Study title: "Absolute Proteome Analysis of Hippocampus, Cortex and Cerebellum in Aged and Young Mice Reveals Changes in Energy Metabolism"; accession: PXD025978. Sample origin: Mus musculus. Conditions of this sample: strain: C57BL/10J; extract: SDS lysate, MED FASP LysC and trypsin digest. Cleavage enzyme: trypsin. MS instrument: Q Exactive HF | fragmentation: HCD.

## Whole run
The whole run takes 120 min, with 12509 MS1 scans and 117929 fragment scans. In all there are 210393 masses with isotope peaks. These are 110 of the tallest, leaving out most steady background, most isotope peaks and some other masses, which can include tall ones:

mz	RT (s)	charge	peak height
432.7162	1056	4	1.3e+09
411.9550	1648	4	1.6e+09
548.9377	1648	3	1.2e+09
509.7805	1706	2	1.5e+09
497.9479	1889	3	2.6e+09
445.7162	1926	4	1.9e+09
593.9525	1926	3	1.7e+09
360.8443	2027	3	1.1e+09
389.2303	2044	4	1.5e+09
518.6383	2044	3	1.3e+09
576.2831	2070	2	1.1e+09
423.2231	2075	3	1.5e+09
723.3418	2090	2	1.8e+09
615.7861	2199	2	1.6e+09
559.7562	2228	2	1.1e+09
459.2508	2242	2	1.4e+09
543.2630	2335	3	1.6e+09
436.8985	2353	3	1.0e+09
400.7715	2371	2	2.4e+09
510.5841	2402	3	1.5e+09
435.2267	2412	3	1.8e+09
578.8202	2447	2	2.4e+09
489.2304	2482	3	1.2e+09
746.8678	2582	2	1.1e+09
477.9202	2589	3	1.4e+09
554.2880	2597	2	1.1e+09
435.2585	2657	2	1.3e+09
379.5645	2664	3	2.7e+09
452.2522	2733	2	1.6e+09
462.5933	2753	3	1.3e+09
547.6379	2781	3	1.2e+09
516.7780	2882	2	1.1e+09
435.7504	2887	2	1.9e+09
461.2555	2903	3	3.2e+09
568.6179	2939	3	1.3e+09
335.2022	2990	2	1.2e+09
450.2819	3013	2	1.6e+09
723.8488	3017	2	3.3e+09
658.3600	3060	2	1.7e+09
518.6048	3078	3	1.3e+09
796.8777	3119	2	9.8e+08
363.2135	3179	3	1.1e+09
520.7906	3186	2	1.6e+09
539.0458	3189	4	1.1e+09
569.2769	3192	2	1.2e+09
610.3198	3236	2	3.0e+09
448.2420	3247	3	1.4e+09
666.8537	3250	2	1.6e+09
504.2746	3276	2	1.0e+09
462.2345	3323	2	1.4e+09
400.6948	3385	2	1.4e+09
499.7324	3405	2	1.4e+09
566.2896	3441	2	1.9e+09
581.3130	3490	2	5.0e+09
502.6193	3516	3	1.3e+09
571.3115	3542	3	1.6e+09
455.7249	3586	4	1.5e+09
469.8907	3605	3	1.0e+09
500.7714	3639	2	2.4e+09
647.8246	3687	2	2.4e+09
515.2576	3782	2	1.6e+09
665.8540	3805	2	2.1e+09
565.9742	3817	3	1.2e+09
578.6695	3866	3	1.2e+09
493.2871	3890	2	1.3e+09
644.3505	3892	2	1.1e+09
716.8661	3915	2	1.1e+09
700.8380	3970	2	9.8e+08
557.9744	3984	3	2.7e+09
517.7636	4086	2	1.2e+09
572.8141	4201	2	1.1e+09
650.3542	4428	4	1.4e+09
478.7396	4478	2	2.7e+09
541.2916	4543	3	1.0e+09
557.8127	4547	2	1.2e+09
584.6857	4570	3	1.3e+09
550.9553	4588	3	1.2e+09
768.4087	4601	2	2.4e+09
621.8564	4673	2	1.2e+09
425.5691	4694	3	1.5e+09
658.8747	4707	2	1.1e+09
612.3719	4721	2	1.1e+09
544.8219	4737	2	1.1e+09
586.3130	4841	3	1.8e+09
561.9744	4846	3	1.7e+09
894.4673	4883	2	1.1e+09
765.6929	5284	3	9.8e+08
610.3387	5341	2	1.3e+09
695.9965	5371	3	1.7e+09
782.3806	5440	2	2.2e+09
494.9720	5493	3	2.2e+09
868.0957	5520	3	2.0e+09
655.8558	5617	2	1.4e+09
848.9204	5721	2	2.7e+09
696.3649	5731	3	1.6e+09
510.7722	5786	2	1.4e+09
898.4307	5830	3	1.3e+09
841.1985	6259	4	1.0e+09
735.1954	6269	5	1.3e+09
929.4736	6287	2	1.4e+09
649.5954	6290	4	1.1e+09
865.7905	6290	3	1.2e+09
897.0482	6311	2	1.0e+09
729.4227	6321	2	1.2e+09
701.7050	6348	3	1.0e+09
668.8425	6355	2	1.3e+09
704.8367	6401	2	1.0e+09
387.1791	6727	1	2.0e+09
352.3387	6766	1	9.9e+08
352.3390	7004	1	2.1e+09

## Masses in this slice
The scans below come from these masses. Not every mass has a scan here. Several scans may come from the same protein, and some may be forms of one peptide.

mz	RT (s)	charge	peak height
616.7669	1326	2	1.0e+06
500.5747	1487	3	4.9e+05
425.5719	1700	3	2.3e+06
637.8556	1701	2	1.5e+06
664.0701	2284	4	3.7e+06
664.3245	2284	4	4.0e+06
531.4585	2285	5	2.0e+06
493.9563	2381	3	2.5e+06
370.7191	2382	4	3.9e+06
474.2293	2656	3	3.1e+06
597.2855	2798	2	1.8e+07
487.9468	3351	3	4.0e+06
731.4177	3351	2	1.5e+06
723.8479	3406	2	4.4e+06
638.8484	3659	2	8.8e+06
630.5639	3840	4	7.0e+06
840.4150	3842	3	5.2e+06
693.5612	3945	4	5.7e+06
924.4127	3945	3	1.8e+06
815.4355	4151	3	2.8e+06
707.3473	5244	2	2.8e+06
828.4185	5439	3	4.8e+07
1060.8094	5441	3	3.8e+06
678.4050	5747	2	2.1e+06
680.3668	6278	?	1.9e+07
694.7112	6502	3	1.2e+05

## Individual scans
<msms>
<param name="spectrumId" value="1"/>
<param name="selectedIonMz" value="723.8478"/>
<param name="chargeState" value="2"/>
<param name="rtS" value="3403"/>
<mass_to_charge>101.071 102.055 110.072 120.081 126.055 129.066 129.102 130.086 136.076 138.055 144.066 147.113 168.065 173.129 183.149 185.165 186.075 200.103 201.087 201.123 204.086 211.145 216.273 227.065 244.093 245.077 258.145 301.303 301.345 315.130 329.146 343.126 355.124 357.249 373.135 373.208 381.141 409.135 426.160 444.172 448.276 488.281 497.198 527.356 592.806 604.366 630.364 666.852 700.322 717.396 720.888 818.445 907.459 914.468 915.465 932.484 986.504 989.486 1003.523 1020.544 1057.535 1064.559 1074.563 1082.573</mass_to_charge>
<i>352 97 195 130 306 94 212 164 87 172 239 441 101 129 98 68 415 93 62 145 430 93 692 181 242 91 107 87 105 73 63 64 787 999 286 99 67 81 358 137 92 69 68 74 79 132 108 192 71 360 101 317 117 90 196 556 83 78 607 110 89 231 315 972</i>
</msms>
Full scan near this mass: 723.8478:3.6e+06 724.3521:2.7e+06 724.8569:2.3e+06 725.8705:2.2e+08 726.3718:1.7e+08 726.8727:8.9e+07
Assigned peaks:
- 357.249: y3
- 355.124: b3-H2O
- 1003.523: y10
- 932.484: y9
- 147.113: y1
- 717.396: y7
- 426.160: b4-H2O
- 101.071: Imm-Q
- 818.445: y8
- 1074.563: y11
- 373.135: b3
- 244.093: internal-DQ
- 129.102: y1-H2O
- 915.465: y9-NH3
- 227.065: b2-H2O
- 130.086: y1-NH3
- 444.172: b4
- 630.364: y6
- 183.149: internal-LP-CO
- 102.055: a1
- 200.103: internal-QA
- 211.145: internal-LP
- 245.077: b2
- 914.468: y9-H2O
- 1057.535: y11-NH3
- 986.504: y10-NH3
- 592.806: y12-H2O²⁺
- 527.356: y5
- 315.130: internal-DQA
- 497.198: b5-H2O
Proposed sequence: EDQAANTSCGLPLK (99%)

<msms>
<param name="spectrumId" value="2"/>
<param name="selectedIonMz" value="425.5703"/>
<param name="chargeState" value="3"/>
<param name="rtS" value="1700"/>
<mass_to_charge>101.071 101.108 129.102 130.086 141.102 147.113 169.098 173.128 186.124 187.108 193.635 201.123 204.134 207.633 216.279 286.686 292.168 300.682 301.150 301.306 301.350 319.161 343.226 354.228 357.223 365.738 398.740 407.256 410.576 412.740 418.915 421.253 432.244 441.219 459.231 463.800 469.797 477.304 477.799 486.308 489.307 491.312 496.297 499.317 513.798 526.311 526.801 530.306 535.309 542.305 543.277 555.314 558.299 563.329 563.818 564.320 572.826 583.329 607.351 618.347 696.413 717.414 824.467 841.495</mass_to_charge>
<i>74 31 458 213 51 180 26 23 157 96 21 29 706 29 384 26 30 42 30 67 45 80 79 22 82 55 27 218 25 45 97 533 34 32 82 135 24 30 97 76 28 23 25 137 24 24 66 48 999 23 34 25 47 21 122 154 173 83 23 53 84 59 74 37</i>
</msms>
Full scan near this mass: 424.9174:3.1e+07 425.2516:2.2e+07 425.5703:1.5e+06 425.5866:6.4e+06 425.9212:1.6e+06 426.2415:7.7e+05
Assigned peaks:
- 129.102: y1-H2O
- 130.086: y1-NH3
- 147.113: y1
- 459.231: b4
- 101.071: Imm-Q
- 717.414: y7
- 618.347: y6
- 530.306: a5
- 558.299: b5
- 441.219: b4-H2O
- 101.108: Imm-K
- 201.123: y4-NH3²⁺
- 489.307: y5
Proposed sequence: RSQSVVEAGTLK (90%)

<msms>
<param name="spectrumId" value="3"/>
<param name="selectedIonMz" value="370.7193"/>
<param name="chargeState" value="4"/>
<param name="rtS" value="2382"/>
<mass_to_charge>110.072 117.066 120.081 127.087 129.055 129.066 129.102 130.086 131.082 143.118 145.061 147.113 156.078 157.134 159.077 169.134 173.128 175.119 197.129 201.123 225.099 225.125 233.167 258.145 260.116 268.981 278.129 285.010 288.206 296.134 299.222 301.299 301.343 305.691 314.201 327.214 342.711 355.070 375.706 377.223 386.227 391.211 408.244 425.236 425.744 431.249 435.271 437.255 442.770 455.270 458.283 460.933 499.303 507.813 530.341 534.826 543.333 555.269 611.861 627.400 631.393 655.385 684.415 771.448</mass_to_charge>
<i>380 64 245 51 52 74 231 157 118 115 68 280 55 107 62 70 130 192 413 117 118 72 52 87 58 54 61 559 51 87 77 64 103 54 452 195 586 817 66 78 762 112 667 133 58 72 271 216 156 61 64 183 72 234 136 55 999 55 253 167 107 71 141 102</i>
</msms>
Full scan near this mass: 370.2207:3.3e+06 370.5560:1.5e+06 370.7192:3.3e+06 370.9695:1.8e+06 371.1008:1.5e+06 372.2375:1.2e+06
Assigned peaks:
- 543.333: y9²⁺
- 408.244: y10³⁺
- 110.072: Imm-H
- 435.271: y3
- 611.861: y10²⁺
- 120.081: Imm-F
- 507.813: y8²⁺
- 437.255: y11³⁺
- 327.214: internal-AVR
- 175.119: y1
- 460.933: y12³⁺
- 425.236: b8²⁺
- 143.118: a2
- 631.393: y5
- 296.134: internal-ASH
- 258.145: b3
- 499.303: y8-NH3²⁺
- 655.385: y11²⁺
- 458.283: y7²⁺
- 455.270: internal-AVRQ
- 288.206: y2
Proposed sequence: VASHAVRQPVFLR (99%)

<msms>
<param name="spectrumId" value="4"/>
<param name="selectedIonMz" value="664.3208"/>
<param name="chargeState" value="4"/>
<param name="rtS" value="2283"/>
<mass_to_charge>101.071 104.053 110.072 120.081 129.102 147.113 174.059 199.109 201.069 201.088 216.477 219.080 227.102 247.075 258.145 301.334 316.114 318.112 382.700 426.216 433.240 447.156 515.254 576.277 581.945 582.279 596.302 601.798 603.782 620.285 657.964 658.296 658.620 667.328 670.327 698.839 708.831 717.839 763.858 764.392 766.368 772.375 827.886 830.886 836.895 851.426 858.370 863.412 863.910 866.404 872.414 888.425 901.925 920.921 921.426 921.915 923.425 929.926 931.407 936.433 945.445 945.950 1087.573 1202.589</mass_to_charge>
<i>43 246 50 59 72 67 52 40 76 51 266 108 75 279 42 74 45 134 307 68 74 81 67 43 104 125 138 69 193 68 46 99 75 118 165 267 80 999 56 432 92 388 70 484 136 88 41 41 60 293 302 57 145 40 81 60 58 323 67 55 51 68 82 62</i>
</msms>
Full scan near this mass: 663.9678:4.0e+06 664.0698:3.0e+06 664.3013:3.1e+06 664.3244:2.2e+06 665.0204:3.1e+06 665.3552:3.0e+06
Assigned peaks:
- 717.839: b13²⁺
- 830.886: b15²⁺
- 764.392: y7
- 382.700: y7²⁺
- 866.404: b16²⁺
- 603.782: b11²⁺
- 901.925: b17²⁺
- 596.302: y5
- 766.368: b14²⁺
- 851.426: y8
- 921.426: y18-H2O²⁺
- 708.831: b13-H2O²⁺
- 227.102: internal-EP
- 433.240: y4
- 129.102: y1-H2O
- 426.216: y8²⁺
- 945.950: b18²⁺ M+1
- 620.285: b6-H2O
- 147.113: y1
- 921.915: y18-NH3²⁺
- 936.433: b18-H2O²⁺
- 945.445: b18²⁺
- 201.088: internal-EA
- 110.072: Imm-H
- 101.071: Imm-Q
- 199.109: internal-EP-CO
Proposed sequence: TGEGHRREPADLDPEAASPAYSQAK isolated at M+1 (90%)

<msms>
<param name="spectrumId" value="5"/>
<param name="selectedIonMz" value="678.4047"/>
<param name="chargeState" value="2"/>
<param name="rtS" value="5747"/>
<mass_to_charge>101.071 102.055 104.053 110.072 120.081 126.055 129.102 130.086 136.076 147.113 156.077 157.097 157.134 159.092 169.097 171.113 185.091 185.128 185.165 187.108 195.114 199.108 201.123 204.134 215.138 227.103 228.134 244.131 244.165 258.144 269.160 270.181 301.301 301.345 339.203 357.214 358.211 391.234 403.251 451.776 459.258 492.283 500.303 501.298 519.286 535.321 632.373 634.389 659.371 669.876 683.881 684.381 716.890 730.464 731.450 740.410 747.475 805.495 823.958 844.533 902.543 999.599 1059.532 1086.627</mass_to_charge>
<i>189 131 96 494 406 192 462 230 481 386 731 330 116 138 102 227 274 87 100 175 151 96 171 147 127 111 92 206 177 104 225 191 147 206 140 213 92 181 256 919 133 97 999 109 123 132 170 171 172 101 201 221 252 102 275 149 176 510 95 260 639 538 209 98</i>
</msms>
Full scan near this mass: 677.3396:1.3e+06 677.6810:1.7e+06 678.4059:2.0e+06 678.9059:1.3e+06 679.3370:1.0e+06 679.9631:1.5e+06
Assigned peaks:
- 500.303: y10²⁺
- 451.776: y9²⁺
- 156.077: y1
- 902.543: y9
- 999.599: y10
- 805.495: y8
- 110.072: Imm-H
- 129.102: internal-GV-CO
- 157.097: internal-GV
- 185.091: internal-SP
- 403.251: y8²⁺
- 171.113: b2
- 269.160: y2
- 357.214: b4
- 244.131: internal-GVS
- 270.181: b3
- 187.108: internal-VS
- 195.114: internal-PP
- 339.203: b4-H2O
- 535.321: internal-PPGAVL
- 169.097: internal-VS-H2O
- 1086.627: y11
- 228.134: internal-GAV
Proposed sequence: LGVSPPPGAVLVLH (99%)

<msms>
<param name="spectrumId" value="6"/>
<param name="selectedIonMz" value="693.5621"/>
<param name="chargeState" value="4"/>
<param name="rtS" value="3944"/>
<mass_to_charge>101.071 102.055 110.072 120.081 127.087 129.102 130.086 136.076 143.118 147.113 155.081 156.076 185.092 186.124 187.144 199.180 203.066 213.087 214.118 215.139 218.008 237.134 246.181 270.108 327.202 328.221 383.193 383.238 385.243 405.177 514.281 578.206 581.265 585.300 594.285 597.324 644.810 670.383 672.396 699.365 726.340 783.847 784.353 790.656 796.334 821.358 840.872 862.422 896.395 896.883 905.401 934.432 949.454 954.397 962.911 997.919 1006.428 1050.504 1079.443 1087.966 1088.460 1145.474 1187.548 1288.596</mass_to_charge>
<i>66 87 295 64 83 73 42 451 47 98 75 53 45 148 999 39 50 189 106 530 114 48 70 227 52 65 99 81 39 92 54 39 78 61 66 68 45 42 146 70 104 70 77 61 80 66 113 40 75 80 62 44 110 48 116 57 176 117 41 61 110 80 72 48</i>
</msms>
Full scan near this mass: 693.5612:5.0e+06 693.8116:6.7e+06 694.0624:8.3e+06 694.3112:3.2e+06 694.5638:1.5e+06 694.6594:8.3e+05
Assigned peaks:
- 187.144: a2
- 215.139: b2
- 136.076: Imm-Y
- 110.072: Imm-H
- 270.108: internal-GPD
- 213.087: internal-PD
- 1006.428: y17²⁺
- 1050.504: y9
- 962.911: y16²⁺
- 840.872: y14²⁺
- 1088.460: y18²⁺ M+1
- 949.454: y8
- 726.340: y12²⁺
- 383.193: internal-LGPD
- 147.113: y1
- 102.055: Imm-E
- 127.087: internal-GP-CO
- 383.238: y3
- 796.334: y20³⁺
- 1145.474: y19²⁺
- 896.883: y15-NH3²⁺
- 784.353: y13²⁺ M+1
- 896.395: y15-H2O²⁺
- 155.081: internal-GP
- 129.102: y1-H2O
- 1187.548: y10
- 783.847: y13²⁺
- 699.365: y6
- 246.181: y2
- 597.324: b6
- 594.285: y10²⁺
- 328.221: b3
- 905.401: y15²⁺
- 1087.966: y18²⁺
- 997.919: y17-NH3²⁺
- 514.281: y4
- 203.066: internal-SD
- 954.397: y16-NH3²⁺
- 1288.596: y11
- 237.134: internal-HV
- 644.810: y11²⁺
- 185.092: internal-PD-CO
- 130.086: y1-NH3
- 1079.443: y18-NH3²⁺
- 862.422: y7
- 578.206: internal-PDYSD
- 385.243: b4
Proposed sequence: TLLGPDYSDENDYTHTSYNAMHVK (99%)

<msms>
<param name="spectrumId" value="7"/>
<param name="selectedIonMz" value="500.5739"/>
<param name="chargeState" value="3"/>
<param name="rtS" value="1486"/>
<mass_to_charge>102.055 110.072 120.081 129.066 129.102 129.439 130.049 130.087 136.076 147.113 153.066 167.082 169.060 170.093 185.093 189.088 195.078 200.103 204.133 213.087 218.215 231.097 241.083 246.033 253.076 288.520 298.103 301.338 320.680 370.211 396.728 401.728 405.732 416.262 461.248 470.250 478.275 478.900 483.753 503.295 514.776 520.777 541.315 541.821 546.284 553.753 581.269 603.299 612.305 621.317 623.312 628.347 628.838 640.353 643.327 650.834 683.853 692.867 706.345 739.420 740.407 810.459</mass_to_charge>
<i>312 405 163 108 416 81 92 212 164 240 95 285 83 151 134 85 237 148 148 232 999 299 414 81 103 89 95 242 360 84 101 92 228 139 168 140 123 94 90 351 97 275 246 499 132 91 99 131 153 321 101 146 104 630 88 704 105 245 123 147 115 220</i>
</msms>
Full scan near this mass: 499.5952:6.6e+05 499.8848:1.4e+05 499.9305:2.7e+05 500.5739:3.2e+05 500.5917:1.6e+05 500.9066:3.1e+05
Assigned peaks:
- 640.353: y6
- 241.083: b2-H2O
- 110.072: Imm-H
- 320.680: y6²⁺
- 503.295: y5
- 621.317: y13²⁺
- 102.055: a1
- 231.097: a2
- 520.777: y10²⁺
- 405.732: y8²⁺
- 810.459: y8
- 461.248: y9-H2O²⁺
- 612.305: y13-H2O²⁺
- 739.420: y7
- 470.250: y9²⁺
- 416.262: y4
- 396.728: y8-H2O²⁺
- 298.103: b3-H2O
- 370.211: y7²⁺
Proposed sequence: EEGGSTEAVHSGLAR (99%)

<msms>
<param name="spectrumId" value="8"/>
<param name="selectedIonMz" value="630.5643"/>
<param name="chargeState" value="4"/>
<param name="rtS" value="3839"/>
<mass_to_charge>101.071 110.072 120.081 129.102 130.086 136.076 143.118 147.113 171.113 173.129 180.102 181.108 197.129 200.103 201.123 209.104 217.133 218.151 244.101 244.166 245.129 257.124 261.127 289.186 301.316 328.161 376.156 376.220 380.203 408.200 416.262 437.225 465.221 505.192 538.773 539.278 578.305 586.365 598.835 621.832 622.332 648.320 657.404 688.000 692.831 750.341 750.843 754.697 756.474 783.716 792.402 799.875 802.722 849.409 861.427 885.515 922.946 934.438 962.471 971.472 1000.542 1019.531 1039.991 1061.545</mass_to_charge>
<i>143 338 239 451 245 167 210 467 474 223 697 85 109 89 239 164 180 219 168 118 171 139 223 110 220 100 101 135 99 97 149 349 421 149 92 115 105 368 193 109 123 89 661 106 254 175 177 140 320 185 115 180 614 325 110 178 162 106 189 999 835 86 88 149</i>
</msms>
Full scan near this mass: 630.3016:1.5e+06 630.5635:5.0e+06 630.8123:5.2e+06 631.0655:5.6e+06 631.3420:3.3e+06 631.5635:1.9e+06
Assigned peaks:
- 971.472: y17²⁺
- 180.102: y4-NH3²⁺
- 802.722: y22³⁺
- 171.113: b2
- 147.113: y1
- 129.102: y1-H2O
- 110.072: Imm-H
- 849.409: y15²⁺
- 692.831: y12²⁺
- 130.086: y1-NH3
- 201.123: y2-NH3
- 120.081: Imm-F
- 218.151: y2
- 143.118: a2
- 962.471: y17-H2O²⁺
- 783.716: y21³⁺
- 217.133: internal-PF-CO
- 799.875: y14²⁺
- 750.843: y13²⁺ M+1
- 750.341: y13²⁺
- 245.129: internal-PF
- 136.076: Imm-Y
- 209.104: internal-AH
- 922.946: y16²⁺
- 101.071: Imm-Q
- 257.124: internal-GAQ
- 376.220: y4
- 539.278: y5
- 289.186: y3
- 934.438: b17²⁺
- 578.305: b6
- 328.161: internal-GAQA
- 408.200: internal-AQAH
- 200.103: internal-AQ
- 1039.991: y18²⁺
- 181.108: internal-AH-CO
Proposed sequence: LGAQAHPFVVDCSQREEIYSAAK (99%)
Further peaks fit a co-eluting peptide: LM[Oxidation]DEVAGIVAAR/2 at m/z 630.84, with b2 261.127, b3 376.156, y4 416.262, b4 505.192, y6 586.365, y7 657.404, y8 756.474, y9 885.515, y10 1000.542

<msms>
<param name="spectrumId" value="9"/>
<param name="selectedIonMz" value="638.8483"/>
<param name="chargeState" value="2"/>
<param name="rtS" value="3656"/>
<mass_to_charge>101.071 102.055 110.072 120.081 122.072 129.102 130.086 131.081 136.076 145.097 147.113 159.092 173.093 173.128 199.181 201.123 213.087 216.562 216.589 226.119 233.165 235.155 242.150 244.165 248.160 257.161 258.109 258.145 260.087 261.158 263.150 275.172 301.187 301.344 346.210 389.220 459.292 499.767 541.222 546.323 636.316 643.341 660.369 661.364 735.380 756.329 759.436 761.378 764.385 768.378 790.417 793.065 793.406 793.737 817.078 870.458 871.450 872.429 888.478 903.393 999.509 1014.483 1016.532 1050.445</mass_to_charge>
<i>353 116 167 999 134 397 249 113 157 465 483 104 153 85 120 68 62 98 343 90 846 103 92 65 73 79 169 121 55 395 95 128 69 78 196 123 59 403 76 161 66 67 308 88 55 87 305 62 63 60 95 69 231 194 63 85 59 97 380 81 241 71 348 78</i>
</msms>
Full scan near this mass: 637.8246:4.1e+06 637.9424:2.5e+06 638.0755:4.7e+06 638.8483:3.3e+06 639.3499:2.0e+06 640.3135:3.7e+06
Assigned peaks:
- 120.081: Imm-F
- 233.165: a2
- 147.113: y1
- 499.767: y9-H2O²⁺
- 129.102: y1-H2O
- 261.158: b2
- 888.478: y8
- 101.071: Imm-Q
- 1016.532: y9
- 660.369: y6
- 759.436: y7
- 130.086: y1-NH3
- 999.509: y9-NH3
- 346.210: y3
- 258.109: internal-QE
- 546.323: y5
- 275.172: y2
- 389.220: b3
- 258.145: y2-NH3
- 102.055: Imm-E
- 242.150: internal-LQ
- 173.128: internal-SL-CO
- 870.458: y8-H2O
- 257.161: y2-H2O
- 201.123: internal-SL
- 643.341: y6-NH3
- 459.292: y4
- 871.450: y8-NH3
Proposed sequence: FLQEVNSLAQK (99%)

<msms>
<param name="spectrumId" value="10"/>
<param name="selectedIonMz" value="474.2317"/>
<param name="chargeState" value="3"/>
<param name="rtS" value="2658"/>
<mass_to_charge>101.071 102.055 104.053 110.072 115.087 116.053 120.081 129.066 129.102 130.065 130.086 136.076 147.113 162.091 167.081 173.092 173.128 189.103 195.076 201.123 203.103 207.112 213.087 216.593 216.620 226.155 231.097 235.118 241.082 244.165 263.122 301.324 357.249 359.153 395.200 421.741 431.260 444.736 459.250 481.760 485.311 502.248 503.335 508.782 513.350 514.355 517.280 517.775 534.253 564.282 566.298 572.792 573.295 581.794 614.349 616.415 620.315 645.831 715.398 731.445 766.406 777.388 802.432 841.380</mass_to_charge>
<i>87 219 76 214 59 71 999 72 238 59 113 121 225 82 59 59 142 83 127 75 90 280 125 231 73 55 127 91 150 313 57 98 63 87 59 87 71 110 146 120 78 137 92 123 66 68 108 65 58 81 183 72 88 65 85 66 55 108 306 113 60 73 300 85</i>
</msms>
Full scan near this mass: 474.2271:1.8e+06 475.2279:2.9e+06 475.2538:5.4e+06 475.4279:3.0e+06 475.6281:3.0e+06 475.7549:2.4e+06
Assigned peaks:
- 129.102: y1-H2O
- 147.113: y1
- 102.055: a1
- 241.082: b2-H2O
- 231.097: a2
- 481.760: y8²⁺
- 731.445: y6
- 130.086: y1-NH3
- 517.280: y9²⁺
- 503.335: y4
- 573.295: y10-NH3²⁺
- 101.071: Imm-Q
- 421.741: y7-NH3²⁺
- 572.792: y10-H2O²⁺
- 616.415: y5
- 581.794: y10²⁺
Proposed sequence: EEEACQDLLRSK (99%)

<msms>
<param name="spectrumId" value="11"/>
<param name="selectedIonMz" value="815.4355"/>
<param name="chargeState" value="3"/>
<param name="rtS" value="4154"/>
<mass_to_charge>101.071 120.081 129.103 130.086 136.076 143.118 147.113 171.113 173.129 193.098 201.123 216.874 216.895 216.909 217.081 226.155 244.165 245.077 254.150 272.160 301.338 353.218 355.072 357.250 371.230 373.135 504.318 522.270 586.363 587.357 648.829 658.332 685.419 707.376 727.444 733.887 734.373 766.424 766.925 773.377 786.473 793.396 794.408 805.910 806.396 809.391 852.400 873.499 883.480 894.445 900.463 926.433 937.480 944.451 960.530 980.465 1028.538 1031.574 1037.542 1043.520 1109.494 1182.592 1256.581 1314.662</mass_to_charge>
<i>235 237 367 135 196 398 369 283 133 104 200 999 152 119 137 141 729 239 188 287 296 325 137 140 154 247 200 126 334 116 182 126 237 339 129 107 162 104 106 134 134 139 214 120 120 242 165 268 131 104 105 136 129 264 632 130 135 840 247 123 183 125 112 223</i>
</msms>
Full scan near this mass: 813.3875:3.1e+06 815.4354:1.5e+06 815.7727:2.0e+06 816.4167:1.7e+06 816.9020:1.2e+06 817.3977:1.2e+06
Assigned peaks:
- 1031.574: y11
- 244.165: y2
- 960.530: y10
- 143.118: a2
- 147.113: y1
- 129.103: y1-H2O
- 707.376: b14²⁺
- 586.363: y6
- 353.218: b4-H2O
- 272.160: b3
- 171.113: b2
- 873.499: y9
- 1037.542: y21²⁺
- 685.419: y7
- 1314.662: b13
- 201.123: internal-TV
- 254.150: b3-H2O
- 648.829: b13-H2O²⁺
- 734.373: b15-NH3²⁺
- 371.230: b4
- 226.155: y2-H2O
- 357.250: y3
- 1028.538: y21-H2O²⁺
- 130.086: y1-NH3
- 786.473: y8
- 173.129: internal-TV-CO
- 727.444: b7
- 937.480: y19²⁺
- 733.887: b15-H2O²⁺
Proposed sequence: GLTVVTRSPDSSNVASSTVGTALPK (99%)
Further peaks fit a co-eluting peptide: DEQFEQCVQNFNK/2 at m/z 814.85, with b2 245.077, b3 373.135, y4 522.270, y7 852.400, y8 980.465

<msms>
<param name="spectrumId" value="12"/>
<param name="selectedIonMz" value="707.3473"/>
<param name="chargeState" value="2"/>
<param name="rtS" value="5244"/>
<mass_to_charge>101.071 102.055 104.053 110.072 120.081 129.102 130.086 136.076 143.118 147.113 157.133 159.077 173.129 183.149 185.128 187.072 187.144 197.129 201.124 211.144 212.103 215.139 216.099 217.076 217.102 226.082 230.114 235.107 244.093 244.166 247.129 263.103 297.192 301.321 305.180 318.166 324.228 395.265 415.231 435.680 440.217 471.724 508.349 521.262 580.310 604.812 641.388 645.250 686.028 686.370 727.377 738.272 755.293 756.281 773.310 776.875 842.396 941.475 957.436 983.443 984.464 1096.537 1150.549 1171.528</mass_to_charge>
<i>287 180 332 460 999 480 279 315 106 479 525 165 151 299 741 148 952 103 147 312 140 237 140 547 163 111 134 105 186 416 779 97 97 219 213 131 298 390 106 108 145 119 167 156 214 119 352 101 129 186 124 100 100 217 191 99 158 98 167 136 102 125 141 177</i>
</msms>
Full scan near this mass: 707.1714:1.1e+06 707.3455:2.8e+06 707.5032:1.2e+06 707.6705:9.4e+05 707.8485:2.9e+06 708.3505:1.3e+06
Assigned peaks:
- 247.129: y2
- 641.388: y6
- 101.071: Imm-Q
- 756.281: b7-NH3
- 773.310: b7
- 102.055: Imm-E
- 159.077: a2
- 187.072: b2
- 1150.549: b11-NH3
- 983.443: b9
- 318.166: y3
- 1096.537: b10
- 645.250: b6
- 755.293: b7-H2O
Proposed sequence: GENENTQPLLALD (99%)

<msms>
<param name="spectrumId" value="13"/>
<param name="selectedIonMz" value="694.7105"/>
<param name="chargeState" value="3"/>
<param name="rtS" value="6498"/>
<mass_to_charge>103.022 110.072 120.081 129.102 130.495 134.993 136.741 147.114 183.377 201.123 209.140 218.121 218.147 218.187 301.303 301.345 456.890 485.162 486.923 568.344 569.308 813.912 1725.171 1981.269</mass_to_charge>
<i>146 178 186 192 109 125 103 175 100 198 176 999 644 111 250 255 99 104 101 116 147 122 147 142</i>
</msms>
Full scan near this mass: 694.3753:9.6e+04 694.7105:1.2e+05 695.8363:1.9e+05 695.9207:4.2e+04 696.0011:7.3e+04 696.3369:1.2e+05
Assigned peaks: -
Proposed sequence: no peptide assigned

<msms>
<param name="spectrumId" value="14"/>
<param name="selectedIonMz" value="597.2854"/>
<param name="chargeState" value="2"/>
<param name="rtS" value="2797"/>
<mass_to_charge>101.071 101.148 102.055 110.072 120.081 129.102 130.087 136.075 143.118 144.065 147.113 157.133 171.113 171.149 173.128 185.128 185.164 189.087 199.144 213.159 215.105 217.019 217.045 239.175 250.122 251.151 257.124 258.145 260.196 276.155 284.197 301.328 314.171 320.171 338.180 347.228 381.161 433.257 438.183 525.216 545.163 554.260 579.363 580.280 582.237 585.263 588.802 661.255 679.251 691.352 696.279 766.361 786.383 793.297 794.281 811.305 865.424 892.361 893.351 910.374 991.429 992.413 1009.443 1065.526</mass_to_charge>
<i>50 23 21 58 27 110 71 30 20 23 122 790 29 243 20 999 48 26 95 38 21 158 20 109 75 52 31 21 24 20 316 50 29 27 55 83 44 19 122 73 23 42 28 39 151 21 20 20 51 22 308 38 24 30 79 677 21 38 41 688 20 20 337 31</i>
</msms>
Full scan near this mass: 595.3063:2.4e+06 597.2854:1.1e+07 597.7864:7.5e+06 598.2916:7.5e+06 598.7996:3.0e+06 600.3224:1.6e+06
Assigned peaks:
- 185.128: b2
- 157.133: a2
- 910.374: y7
- 811.305: y6
- 1009.443: y8
- 284.197: b3
- 171.149: internal-VV-CO
- 199.144: internal-VV
- 794.281: y6-NH3
- 101.071: Imm-Q
- 893.351: y7-NH3
- 892.361: y7-H2O
- 793.297: y6-H2O
- 171.113: internal-AV
- 102.055: Imm-E
- 143.118: internal-AV-CO
- 992.413: y8-NH3
- 991.429: y8-H2O
Proposed sequence: LAVVEM[Oxidation]QCER (90%)

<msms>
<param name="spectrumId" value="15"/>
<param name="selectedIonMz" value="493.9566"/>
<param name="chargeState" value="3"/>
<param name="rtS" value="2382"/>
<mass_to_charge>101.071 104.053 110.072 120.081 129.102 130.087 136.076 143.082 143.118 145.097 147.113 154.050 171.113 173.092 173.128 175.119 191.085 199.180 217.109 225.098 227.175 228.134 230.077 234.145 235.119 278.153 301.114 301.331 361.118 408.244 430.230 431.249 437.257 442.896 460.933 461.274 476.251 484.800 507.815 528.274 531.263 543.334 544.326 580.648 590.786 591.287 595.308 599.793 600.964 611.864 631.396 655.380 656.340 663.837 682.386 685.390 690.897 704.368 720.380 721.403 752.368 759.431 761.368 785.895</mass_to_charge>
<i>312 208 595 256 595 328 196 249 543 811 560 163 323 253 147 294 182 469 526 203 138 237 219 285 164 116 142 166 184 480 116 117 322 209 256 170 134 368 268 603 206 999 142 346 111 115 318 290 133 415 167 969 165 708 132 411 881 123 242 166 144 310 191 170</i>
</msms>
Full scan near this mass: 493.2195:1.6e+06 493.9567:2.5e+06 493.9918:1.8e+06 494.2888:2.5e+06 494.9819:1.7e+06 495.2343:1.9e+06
Same neutral mass as scan 3, in a different charge state and at about the same time. Recurring here: scan 3's y5, y8²⁺, y9²⁺, y10²⁺, y10³⁺, y11²⁺, y11³⁺ and y12³⁺.
Assigned peaks:
- 543.334: y9²⁺
- 655.380: y11²⁺
- 690.897: y12²⁺
- 110.072: Imm-H
- 143.118: a2
- 408.244: y10³⁺
- 611.864: y10²⁺
- 171.113: b2
- 437.257: y11³⁺
- 101.071: Imm-Q
- 175.119: y1
- 507.815: y8²⁺
- 120.081: Imm-F
- 460.933: y12³⁺
- 631.396: y5
- 682.386: y12-NH3²⁺
Proposed sequence: VASHAVRQPVFLR (99%)

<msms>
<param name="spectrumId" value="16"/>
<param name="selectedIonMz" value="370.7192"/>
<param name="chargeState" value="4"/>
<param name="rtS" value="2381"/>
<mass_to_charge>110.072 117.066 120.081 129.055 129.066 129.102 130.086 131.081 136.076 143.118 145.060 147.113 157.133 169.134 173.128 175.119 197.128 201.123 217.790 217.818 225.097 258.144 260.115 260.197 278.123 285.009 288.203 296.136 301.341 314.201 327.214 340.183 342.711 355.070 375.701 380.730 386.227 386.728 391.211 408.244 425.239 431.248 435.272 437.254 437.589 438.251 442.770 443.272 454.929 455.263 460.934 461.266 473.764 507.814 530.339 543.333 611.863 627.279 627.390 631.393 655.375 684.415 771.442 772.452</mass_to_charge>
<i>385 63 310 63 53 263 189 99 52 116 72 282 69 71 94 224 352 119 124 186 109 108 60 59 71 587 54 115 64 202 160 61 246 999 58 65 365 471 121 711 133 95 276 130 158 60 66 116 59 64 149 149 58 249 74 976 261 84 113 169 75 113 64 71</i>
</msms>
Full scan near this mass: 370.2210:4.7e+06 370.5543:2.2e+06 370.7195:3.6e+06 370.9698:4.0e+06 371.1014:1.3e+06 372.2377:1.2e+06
Same neutral mass as scan 15, in a different charge state and at about the same time. Recurring here: that scan's y5, y8²⁺, y9²⁺, y10²⁺, y10³⁺, y11²⁺, y11³⁺ and y12³⁺.
Assigned peaks:
- 543.333: y9²⁺
- 408.244: y10³⁺
- 110.072: Imm-H
- 120.081: Imm-F
- 435.272: y3
- 611.863: y10²⁺
- 507.814: y8²⁺
- 175.119: y1
- 631.393: y5
- 327.214: internal-AVR
- 437.589: y11³⁺ M+1
- 460.934: y12³⁺
- 461.266: y12³⁺ M+1
- 425.239: b8²⁺
- 437.254: y11³⁺
- 143.118: a2
- 296.136: internal-ASH
- 258.144: b3
- 655.375: y11²⁺
- 278.123: internal-ASH-H2O
- 473.764: b9²⁺
- 288.203: y2
Proposed sequence: VASHAVRQPVFLR (99%)

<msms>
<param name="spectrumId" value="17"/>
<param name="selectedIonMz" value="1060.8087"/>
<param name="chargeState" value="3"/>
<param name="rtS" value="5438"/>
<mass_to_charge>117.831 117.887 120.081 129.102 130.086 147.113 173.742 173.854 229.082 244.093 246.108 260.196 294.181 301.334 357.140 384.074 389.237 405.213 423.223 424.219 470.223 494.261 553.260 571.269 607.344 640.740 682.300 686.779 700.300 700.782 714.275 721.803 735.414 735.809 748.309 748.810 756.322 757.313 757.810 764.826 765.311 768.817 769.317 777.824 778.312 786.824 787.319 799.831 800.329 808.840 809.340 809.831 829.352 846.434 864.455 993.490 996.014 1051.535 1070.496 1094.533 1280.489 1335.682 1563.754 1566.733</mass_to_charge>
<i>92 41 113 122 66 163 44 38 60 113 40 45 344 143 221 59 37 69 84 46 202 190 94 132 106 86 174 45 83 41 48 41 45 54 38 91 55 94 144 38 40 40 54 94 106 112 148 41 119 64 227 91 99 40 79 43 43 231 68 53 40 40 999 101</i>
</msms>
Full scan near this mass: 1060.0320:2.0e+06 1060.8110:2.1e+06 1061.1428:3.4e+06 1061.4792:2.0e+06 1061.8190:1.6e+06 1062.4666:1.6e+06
Assigned peaks: -
Proposed sequence: unknown

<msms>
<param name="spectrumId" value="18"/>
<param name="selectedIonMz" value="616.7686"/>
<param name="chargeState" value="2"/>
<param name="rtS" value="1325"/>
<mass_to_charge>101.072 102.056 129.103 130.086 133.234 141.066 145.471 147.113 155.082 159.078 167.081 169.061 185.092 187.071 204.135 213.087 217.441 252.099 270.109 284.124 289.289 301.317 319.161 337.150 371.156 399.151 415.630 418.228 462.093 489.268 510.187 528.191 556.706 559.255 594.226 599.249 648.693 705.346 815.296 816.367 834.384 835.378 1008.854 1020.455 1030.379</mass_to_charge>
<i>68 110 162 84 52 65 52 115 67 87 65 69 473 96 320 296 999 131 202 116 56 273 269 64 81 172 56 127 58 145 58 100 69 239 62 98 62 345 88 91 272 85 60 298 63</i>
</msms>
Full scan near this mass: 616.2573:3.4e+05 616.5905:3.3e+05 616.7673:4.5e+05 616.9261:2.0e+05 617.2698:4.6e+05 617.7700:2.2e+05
Assigned peaks:
- 185.092: a2
- 705.346: y7
- 204.135: y2
- 1020.455: y10
- 213.087: b2
- 834.384: y8
- 319.161: y3
- 559.255: y11²⁺
- 270.109: b3
- 399.151: b4
- 129.103: y1-H2O
- 489.268: y5
- 252.099: b3-H2O
- 418.228: y4
- 284.124: internal-PGE
- 147.113: y1
- 102.056: Imm-E
- 528.191: b5
- 187.071: internal-GE
- 816.367: y8-H2O
- 159.078: internal-GE-CO
- 130.086: y1-NH3
- 371.156: a4
- 169.061: internal-GE-H2O
- 155.082: internal-PG
- 510.187: b5-H2O
Proposed sequence: DPGEESEAVDGK (99%)

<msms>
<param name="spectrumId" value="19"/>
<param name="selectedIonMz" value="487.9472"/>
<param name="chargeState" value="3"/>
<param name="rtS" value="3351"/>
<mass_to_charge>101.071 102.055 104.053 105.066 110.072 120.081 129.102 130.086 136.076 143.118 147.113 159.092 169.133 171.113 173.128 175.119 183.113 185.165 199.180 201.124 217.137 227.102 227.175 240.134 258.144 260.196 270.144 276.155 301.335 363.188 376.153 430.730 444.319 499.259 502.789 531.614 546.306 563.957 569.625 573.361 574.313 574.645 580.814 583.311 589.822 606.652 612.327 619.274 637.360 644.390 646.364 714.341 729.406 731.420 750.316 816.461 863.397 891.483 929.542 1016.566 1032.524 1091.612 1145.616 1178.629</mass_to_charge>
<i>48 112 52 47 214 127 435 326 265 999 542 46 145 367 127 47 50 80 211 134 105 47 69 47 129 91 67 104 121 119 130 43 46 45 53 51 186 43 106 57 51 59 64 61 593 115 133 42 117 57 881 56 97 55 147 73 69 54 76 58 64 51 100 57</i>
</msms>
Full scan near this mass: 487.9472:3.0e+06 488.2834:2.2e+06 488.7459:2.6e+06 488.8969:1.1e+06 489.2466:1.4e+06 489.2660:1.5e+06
Assigned peaks:
- 143.118: a2
- 646.364: y12²⁺
- 589.822: y11²⁺
- 147.113: y1
- 129.102: y1-H2O
- 171.113: b2
- 130.086: y1-NH3
- 546.306: y10²⁺
- 201.124: internal-LS
- 258.144: y2-H2O
- 173.128: internal-LS-CO
- 363.188: y3
- 637.360: y12-H2O²⁺
- 102.055: Imm-E
- 276.155: y2
- 580.814: y11-H2O²⁺
- 1178.629: y11
- 731.420: parent²⁺
- 891.483: y8
- 502.789: y9²⁺
- 1091.612: y10
- 183.113: internal-LS-H2O
Proposed sequence: AVLSSLSRTALSEK (99%)

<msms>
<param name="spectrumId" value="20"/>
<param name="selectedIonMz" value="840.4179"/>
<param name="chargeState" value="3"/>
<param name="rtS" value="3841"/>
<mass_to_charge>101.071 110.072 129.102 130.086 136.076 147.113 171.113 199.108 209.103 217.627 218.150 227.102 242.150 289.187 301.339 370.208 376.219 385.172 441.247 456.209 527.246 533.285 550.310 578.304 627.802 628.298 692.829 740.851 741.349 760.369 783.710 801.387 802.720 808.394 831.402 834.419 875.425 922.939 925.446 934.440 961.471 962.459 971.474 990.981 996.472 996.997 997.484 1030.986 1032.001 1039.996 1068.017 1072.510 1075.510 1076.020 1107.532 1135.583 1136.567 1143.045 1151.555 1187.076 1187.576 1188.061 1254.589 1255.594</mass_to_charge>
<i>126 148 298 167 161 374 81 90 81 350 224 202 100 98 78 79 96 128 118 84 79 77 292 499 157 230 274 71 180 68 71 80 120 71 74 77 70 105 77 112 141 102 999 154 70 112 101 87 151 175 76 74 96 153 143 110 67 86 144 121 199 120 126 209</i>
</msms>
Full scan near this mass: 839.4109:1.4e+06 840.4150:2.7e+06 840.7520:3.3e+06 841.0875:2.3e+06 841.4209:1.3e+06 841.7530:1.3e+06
The same neutral mass as scan 8, at another charge and at about the same time. Shared peaks include scan 8's y3, y4, y12²⁺, y16²⁺, y17²⁺, y18²⁺, y21³⁺ and y22³⁺.
Assigned peaks:
- 971.474: y17²⁺
- 578.304: b6
- 147.113: y1
- 129.102: y1-H2O
- 550.310: a6
- 692.829: y12²⁺
- 218.150: y2
- 1187.576: b22²⁺ M+1
- 1039.996: y18²⁺
- 130.086: y1-NH3
- 136.076: Imm-Y
- 990.981: b18²⁺
- 1076.020: y19²⁺ M+1
- 110.072: Imm-H
- 1151.555: b21²⁺
- 101.071: Imm-Q
- 1187.076: b22²⁺
- 802.720: y22³⁺
- 441.247: b5
- 934.440: b17²⁺
- 1135.583: b11
- 922.939: y16²⁺
- 962.459: y17-H2O²⁺
- 242.150: b3
- 289.187: y3
- 376.219: y4
- 1075.510: y19²⁺
- 1030.986: y18-H2O²⁺
- 1143.045: b21-NH3²⁺
- 171.113: b2
- 209.103: internal-AH
- 370.208: b4
- 834.419: parent-H2O³⁺
- 925.446: b17-H2O²⁺
- 1072.510: b19²⁺
- 783.710: y21³⁺
Proposed sequence: LGAQAHPFVVDCSQREEIYSAAK (99%)

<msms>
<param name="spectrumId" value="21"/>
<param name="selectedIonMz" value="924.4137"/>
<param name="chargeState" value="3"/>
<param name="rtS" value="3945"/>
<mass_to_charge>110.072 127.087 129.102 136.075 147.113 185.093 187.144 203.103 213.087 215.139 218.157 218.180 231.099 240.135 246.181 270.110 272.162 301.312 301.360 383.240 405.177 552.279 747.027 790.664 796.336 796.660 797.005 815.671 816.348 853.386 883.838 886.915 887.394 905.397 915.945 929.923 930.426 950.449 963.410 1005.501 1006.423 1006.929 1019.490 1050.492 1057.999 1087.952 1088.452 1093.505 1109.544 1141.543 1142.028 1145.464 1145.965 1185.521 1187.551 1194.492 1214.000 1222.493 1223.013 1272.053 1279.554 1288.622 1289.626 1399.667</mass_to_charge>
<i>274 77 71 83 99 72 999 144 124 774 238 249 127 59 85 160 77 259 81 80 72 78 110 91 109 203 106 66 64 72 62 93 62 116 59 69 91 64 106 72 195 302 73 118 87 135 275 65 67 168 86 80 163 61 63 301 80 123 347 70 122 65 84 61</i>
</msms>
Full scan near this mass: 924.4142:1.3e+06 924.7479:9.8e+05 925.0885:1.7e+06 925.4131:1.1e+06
Same neutral mass as scan 6, in a different charge state and at about the same time. Shared peaks include scan 6's y3, y9, y10, y11, y15²⁺, y17²⁺, y18²⁺ and y19²⁺.
Assigned peaks:
- 187.144: a2
- 215.139: b2
- 1006.929: y17²⁺ M+1
- 1088.452: y18²⁺ M+1
- 110.072: Imm-H
- 1006.423: y17²⁺
- 1145.965: y19²⁺ M+1
- 270.110: internal-GPD
- 1087.952: y18²⁺
- 1222.493: y21²⁺
- 1050.492: y9
- 905.397: y15²⁺
- 147.113: y1
- 246.181: y2
- 1289.626: y11 M+1
- 136.075: Imm-Y
- 383.240: y3
- 1214.000: y21-NH3²⁺
- 1145.464: y19²⁺
- 129.102: y1-H2O
- 1288.622: y11
- 1187.551: y10
Proposed sequence: TLLGPDYSDENDYTHTSYNAMHVK (99%)

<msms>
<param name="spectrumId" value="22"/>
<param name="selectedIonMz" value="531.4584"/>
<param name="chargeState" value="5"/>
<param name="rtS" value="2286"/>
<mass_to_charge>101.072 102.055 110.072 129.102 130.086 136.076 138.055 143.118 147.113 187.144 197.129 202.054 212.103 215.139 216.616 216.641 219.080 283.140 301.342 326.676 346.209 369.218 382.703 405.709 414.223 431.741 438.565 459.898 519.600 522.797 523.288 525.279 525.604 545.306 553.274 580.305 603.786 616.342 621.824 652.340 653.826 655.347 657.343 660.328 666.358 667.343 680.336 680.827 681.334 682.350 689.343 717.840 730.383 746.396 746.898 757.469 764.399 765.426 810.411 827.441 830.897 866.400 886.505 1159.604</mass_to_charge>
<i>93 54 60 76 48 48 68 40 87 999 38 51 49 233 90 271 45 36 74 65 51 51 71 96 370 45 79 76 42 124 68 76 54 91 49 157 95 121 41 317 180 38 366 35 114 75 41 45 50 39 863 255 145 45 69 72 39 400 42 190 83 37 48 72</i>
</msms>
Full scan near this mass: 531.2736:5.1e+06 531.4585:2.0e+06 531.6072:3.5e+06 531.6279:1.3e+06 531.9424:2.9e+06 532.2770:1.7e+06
Assigned peaks:
- 717.840: b13²⁺
- 603.786: b11²⁺
- 101.072: Imm-Q
- 147.113: y1
- 830.897: b15²⁺
- 129.102: y1-H2O
- 667.343: y6
- 382.703: y7²⁺
- 110.072: Imm-H
- 102.055: Imm-E
- 346.209: y3
- 136.076: Imm-Y
- 130.086: y1-NH3
- 746.396: y7-H2O
- 764.399: y7
- 866.400: b16²⁺
- 660.328: b12²⁺
Proposed sequence: TGEGHRREPADLDPEAASPAYSQAK (90%)
Further peaks fit a co-eluting peptide: VPRSPDLPNAAQAQK/3 at m/z 531.29, with b2 197.129, y5 545.306, y6 616.342, b6 652.340, y7 730.383, b7 765.426, y8 827.441

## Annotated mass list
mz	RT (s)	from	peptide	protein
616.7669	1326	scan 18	DPGEESEAVDGK	Hectd4
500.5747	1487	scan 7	EEGGSTEAVHSGLAR	Hectd4
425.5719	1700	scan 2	RSQSVVEAGTLK	Clvs1
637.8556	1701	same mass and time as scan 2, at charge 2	RSQSVVEAGTLK	Clvs1
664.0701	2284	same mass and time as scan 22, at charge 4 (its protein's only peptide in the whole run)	TGEGHRREPADLDPEAASPAYSQAK	Myo18a (rests on one peptide)
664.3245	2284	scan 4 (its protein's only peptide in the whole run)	TGEGHRREPADLDPEAASPAYSQAK isolated at M+1	Myo18a (rests on one peptide)
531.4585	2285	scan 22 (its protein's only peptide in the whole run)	TGEGHRREPADLDPEAASPAYSQAK	Myo18a (rests on one peptide)
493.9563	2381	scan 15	VASHAVRQPVFLR	Hectd4
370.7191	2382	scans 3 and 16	VASHAVRQPVFLR	Hectd4
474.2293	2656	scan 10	EEEACQDLLRSK	Hectd4
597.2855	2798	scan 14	LAVVEM[Oxidation]QCER	Hectd4
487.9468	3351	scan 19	AVLSSLSRTALSEK	Hectd4
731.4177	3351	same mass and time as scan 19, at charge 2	AVLSSLSRTALSEK	Hectd4
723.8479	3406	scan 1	EDQAANTSCGLPLK	Hectd4
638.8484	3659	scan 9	FLQEVNSLAQK	Hectd4
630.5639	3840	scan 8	LGAQAHPFVVDCSQREEIYSAAK	Hsd17b11
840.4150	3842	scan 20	LGAQAHPFVVDCSQREEIYSAAK	Hsd17b11
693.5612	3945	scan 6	TLLGPDYSDENDYTHTSYNAMHVK	Clvs1
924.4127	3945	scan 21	TLLGPDYSDENDYTHTSYNAMHVK	Clvs1
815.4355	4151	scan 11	GLTVVTRSPDSSNVASSTVGTALPK	Hectd4
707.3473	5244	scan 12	GENENTQPLLALD	Clvs1
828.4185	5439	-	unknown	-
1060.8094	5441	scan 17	unknown	-
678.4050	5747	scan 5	LGVSPPPGAVLVLH	Hectd4
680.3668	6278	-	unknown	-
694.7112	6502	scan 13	unknown	-

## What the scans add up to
- Scans 1, 3, 5, 7, 9, 10, 11, 14, 15, 16, 18 and 19: 10 peptides of HECT domain E3 ubiquitin protein ligase 4 (Hectd4, E9Q2E4). These scans cover residues 509-522, 1225-1236, 1450-1460, 1515-1527, 1763-1777, 1940-1951, 2328-2337, 2758-2782, 3098-3111 and 3783-3796 of its 4418 residues.
- Scans 2, 6, 12 and 21: 3 peptides of Clavesin-1 (Clvs1, Q9D4C9). These scans cover residues 286-309, 326-337 and 342-354 of its 354 residues.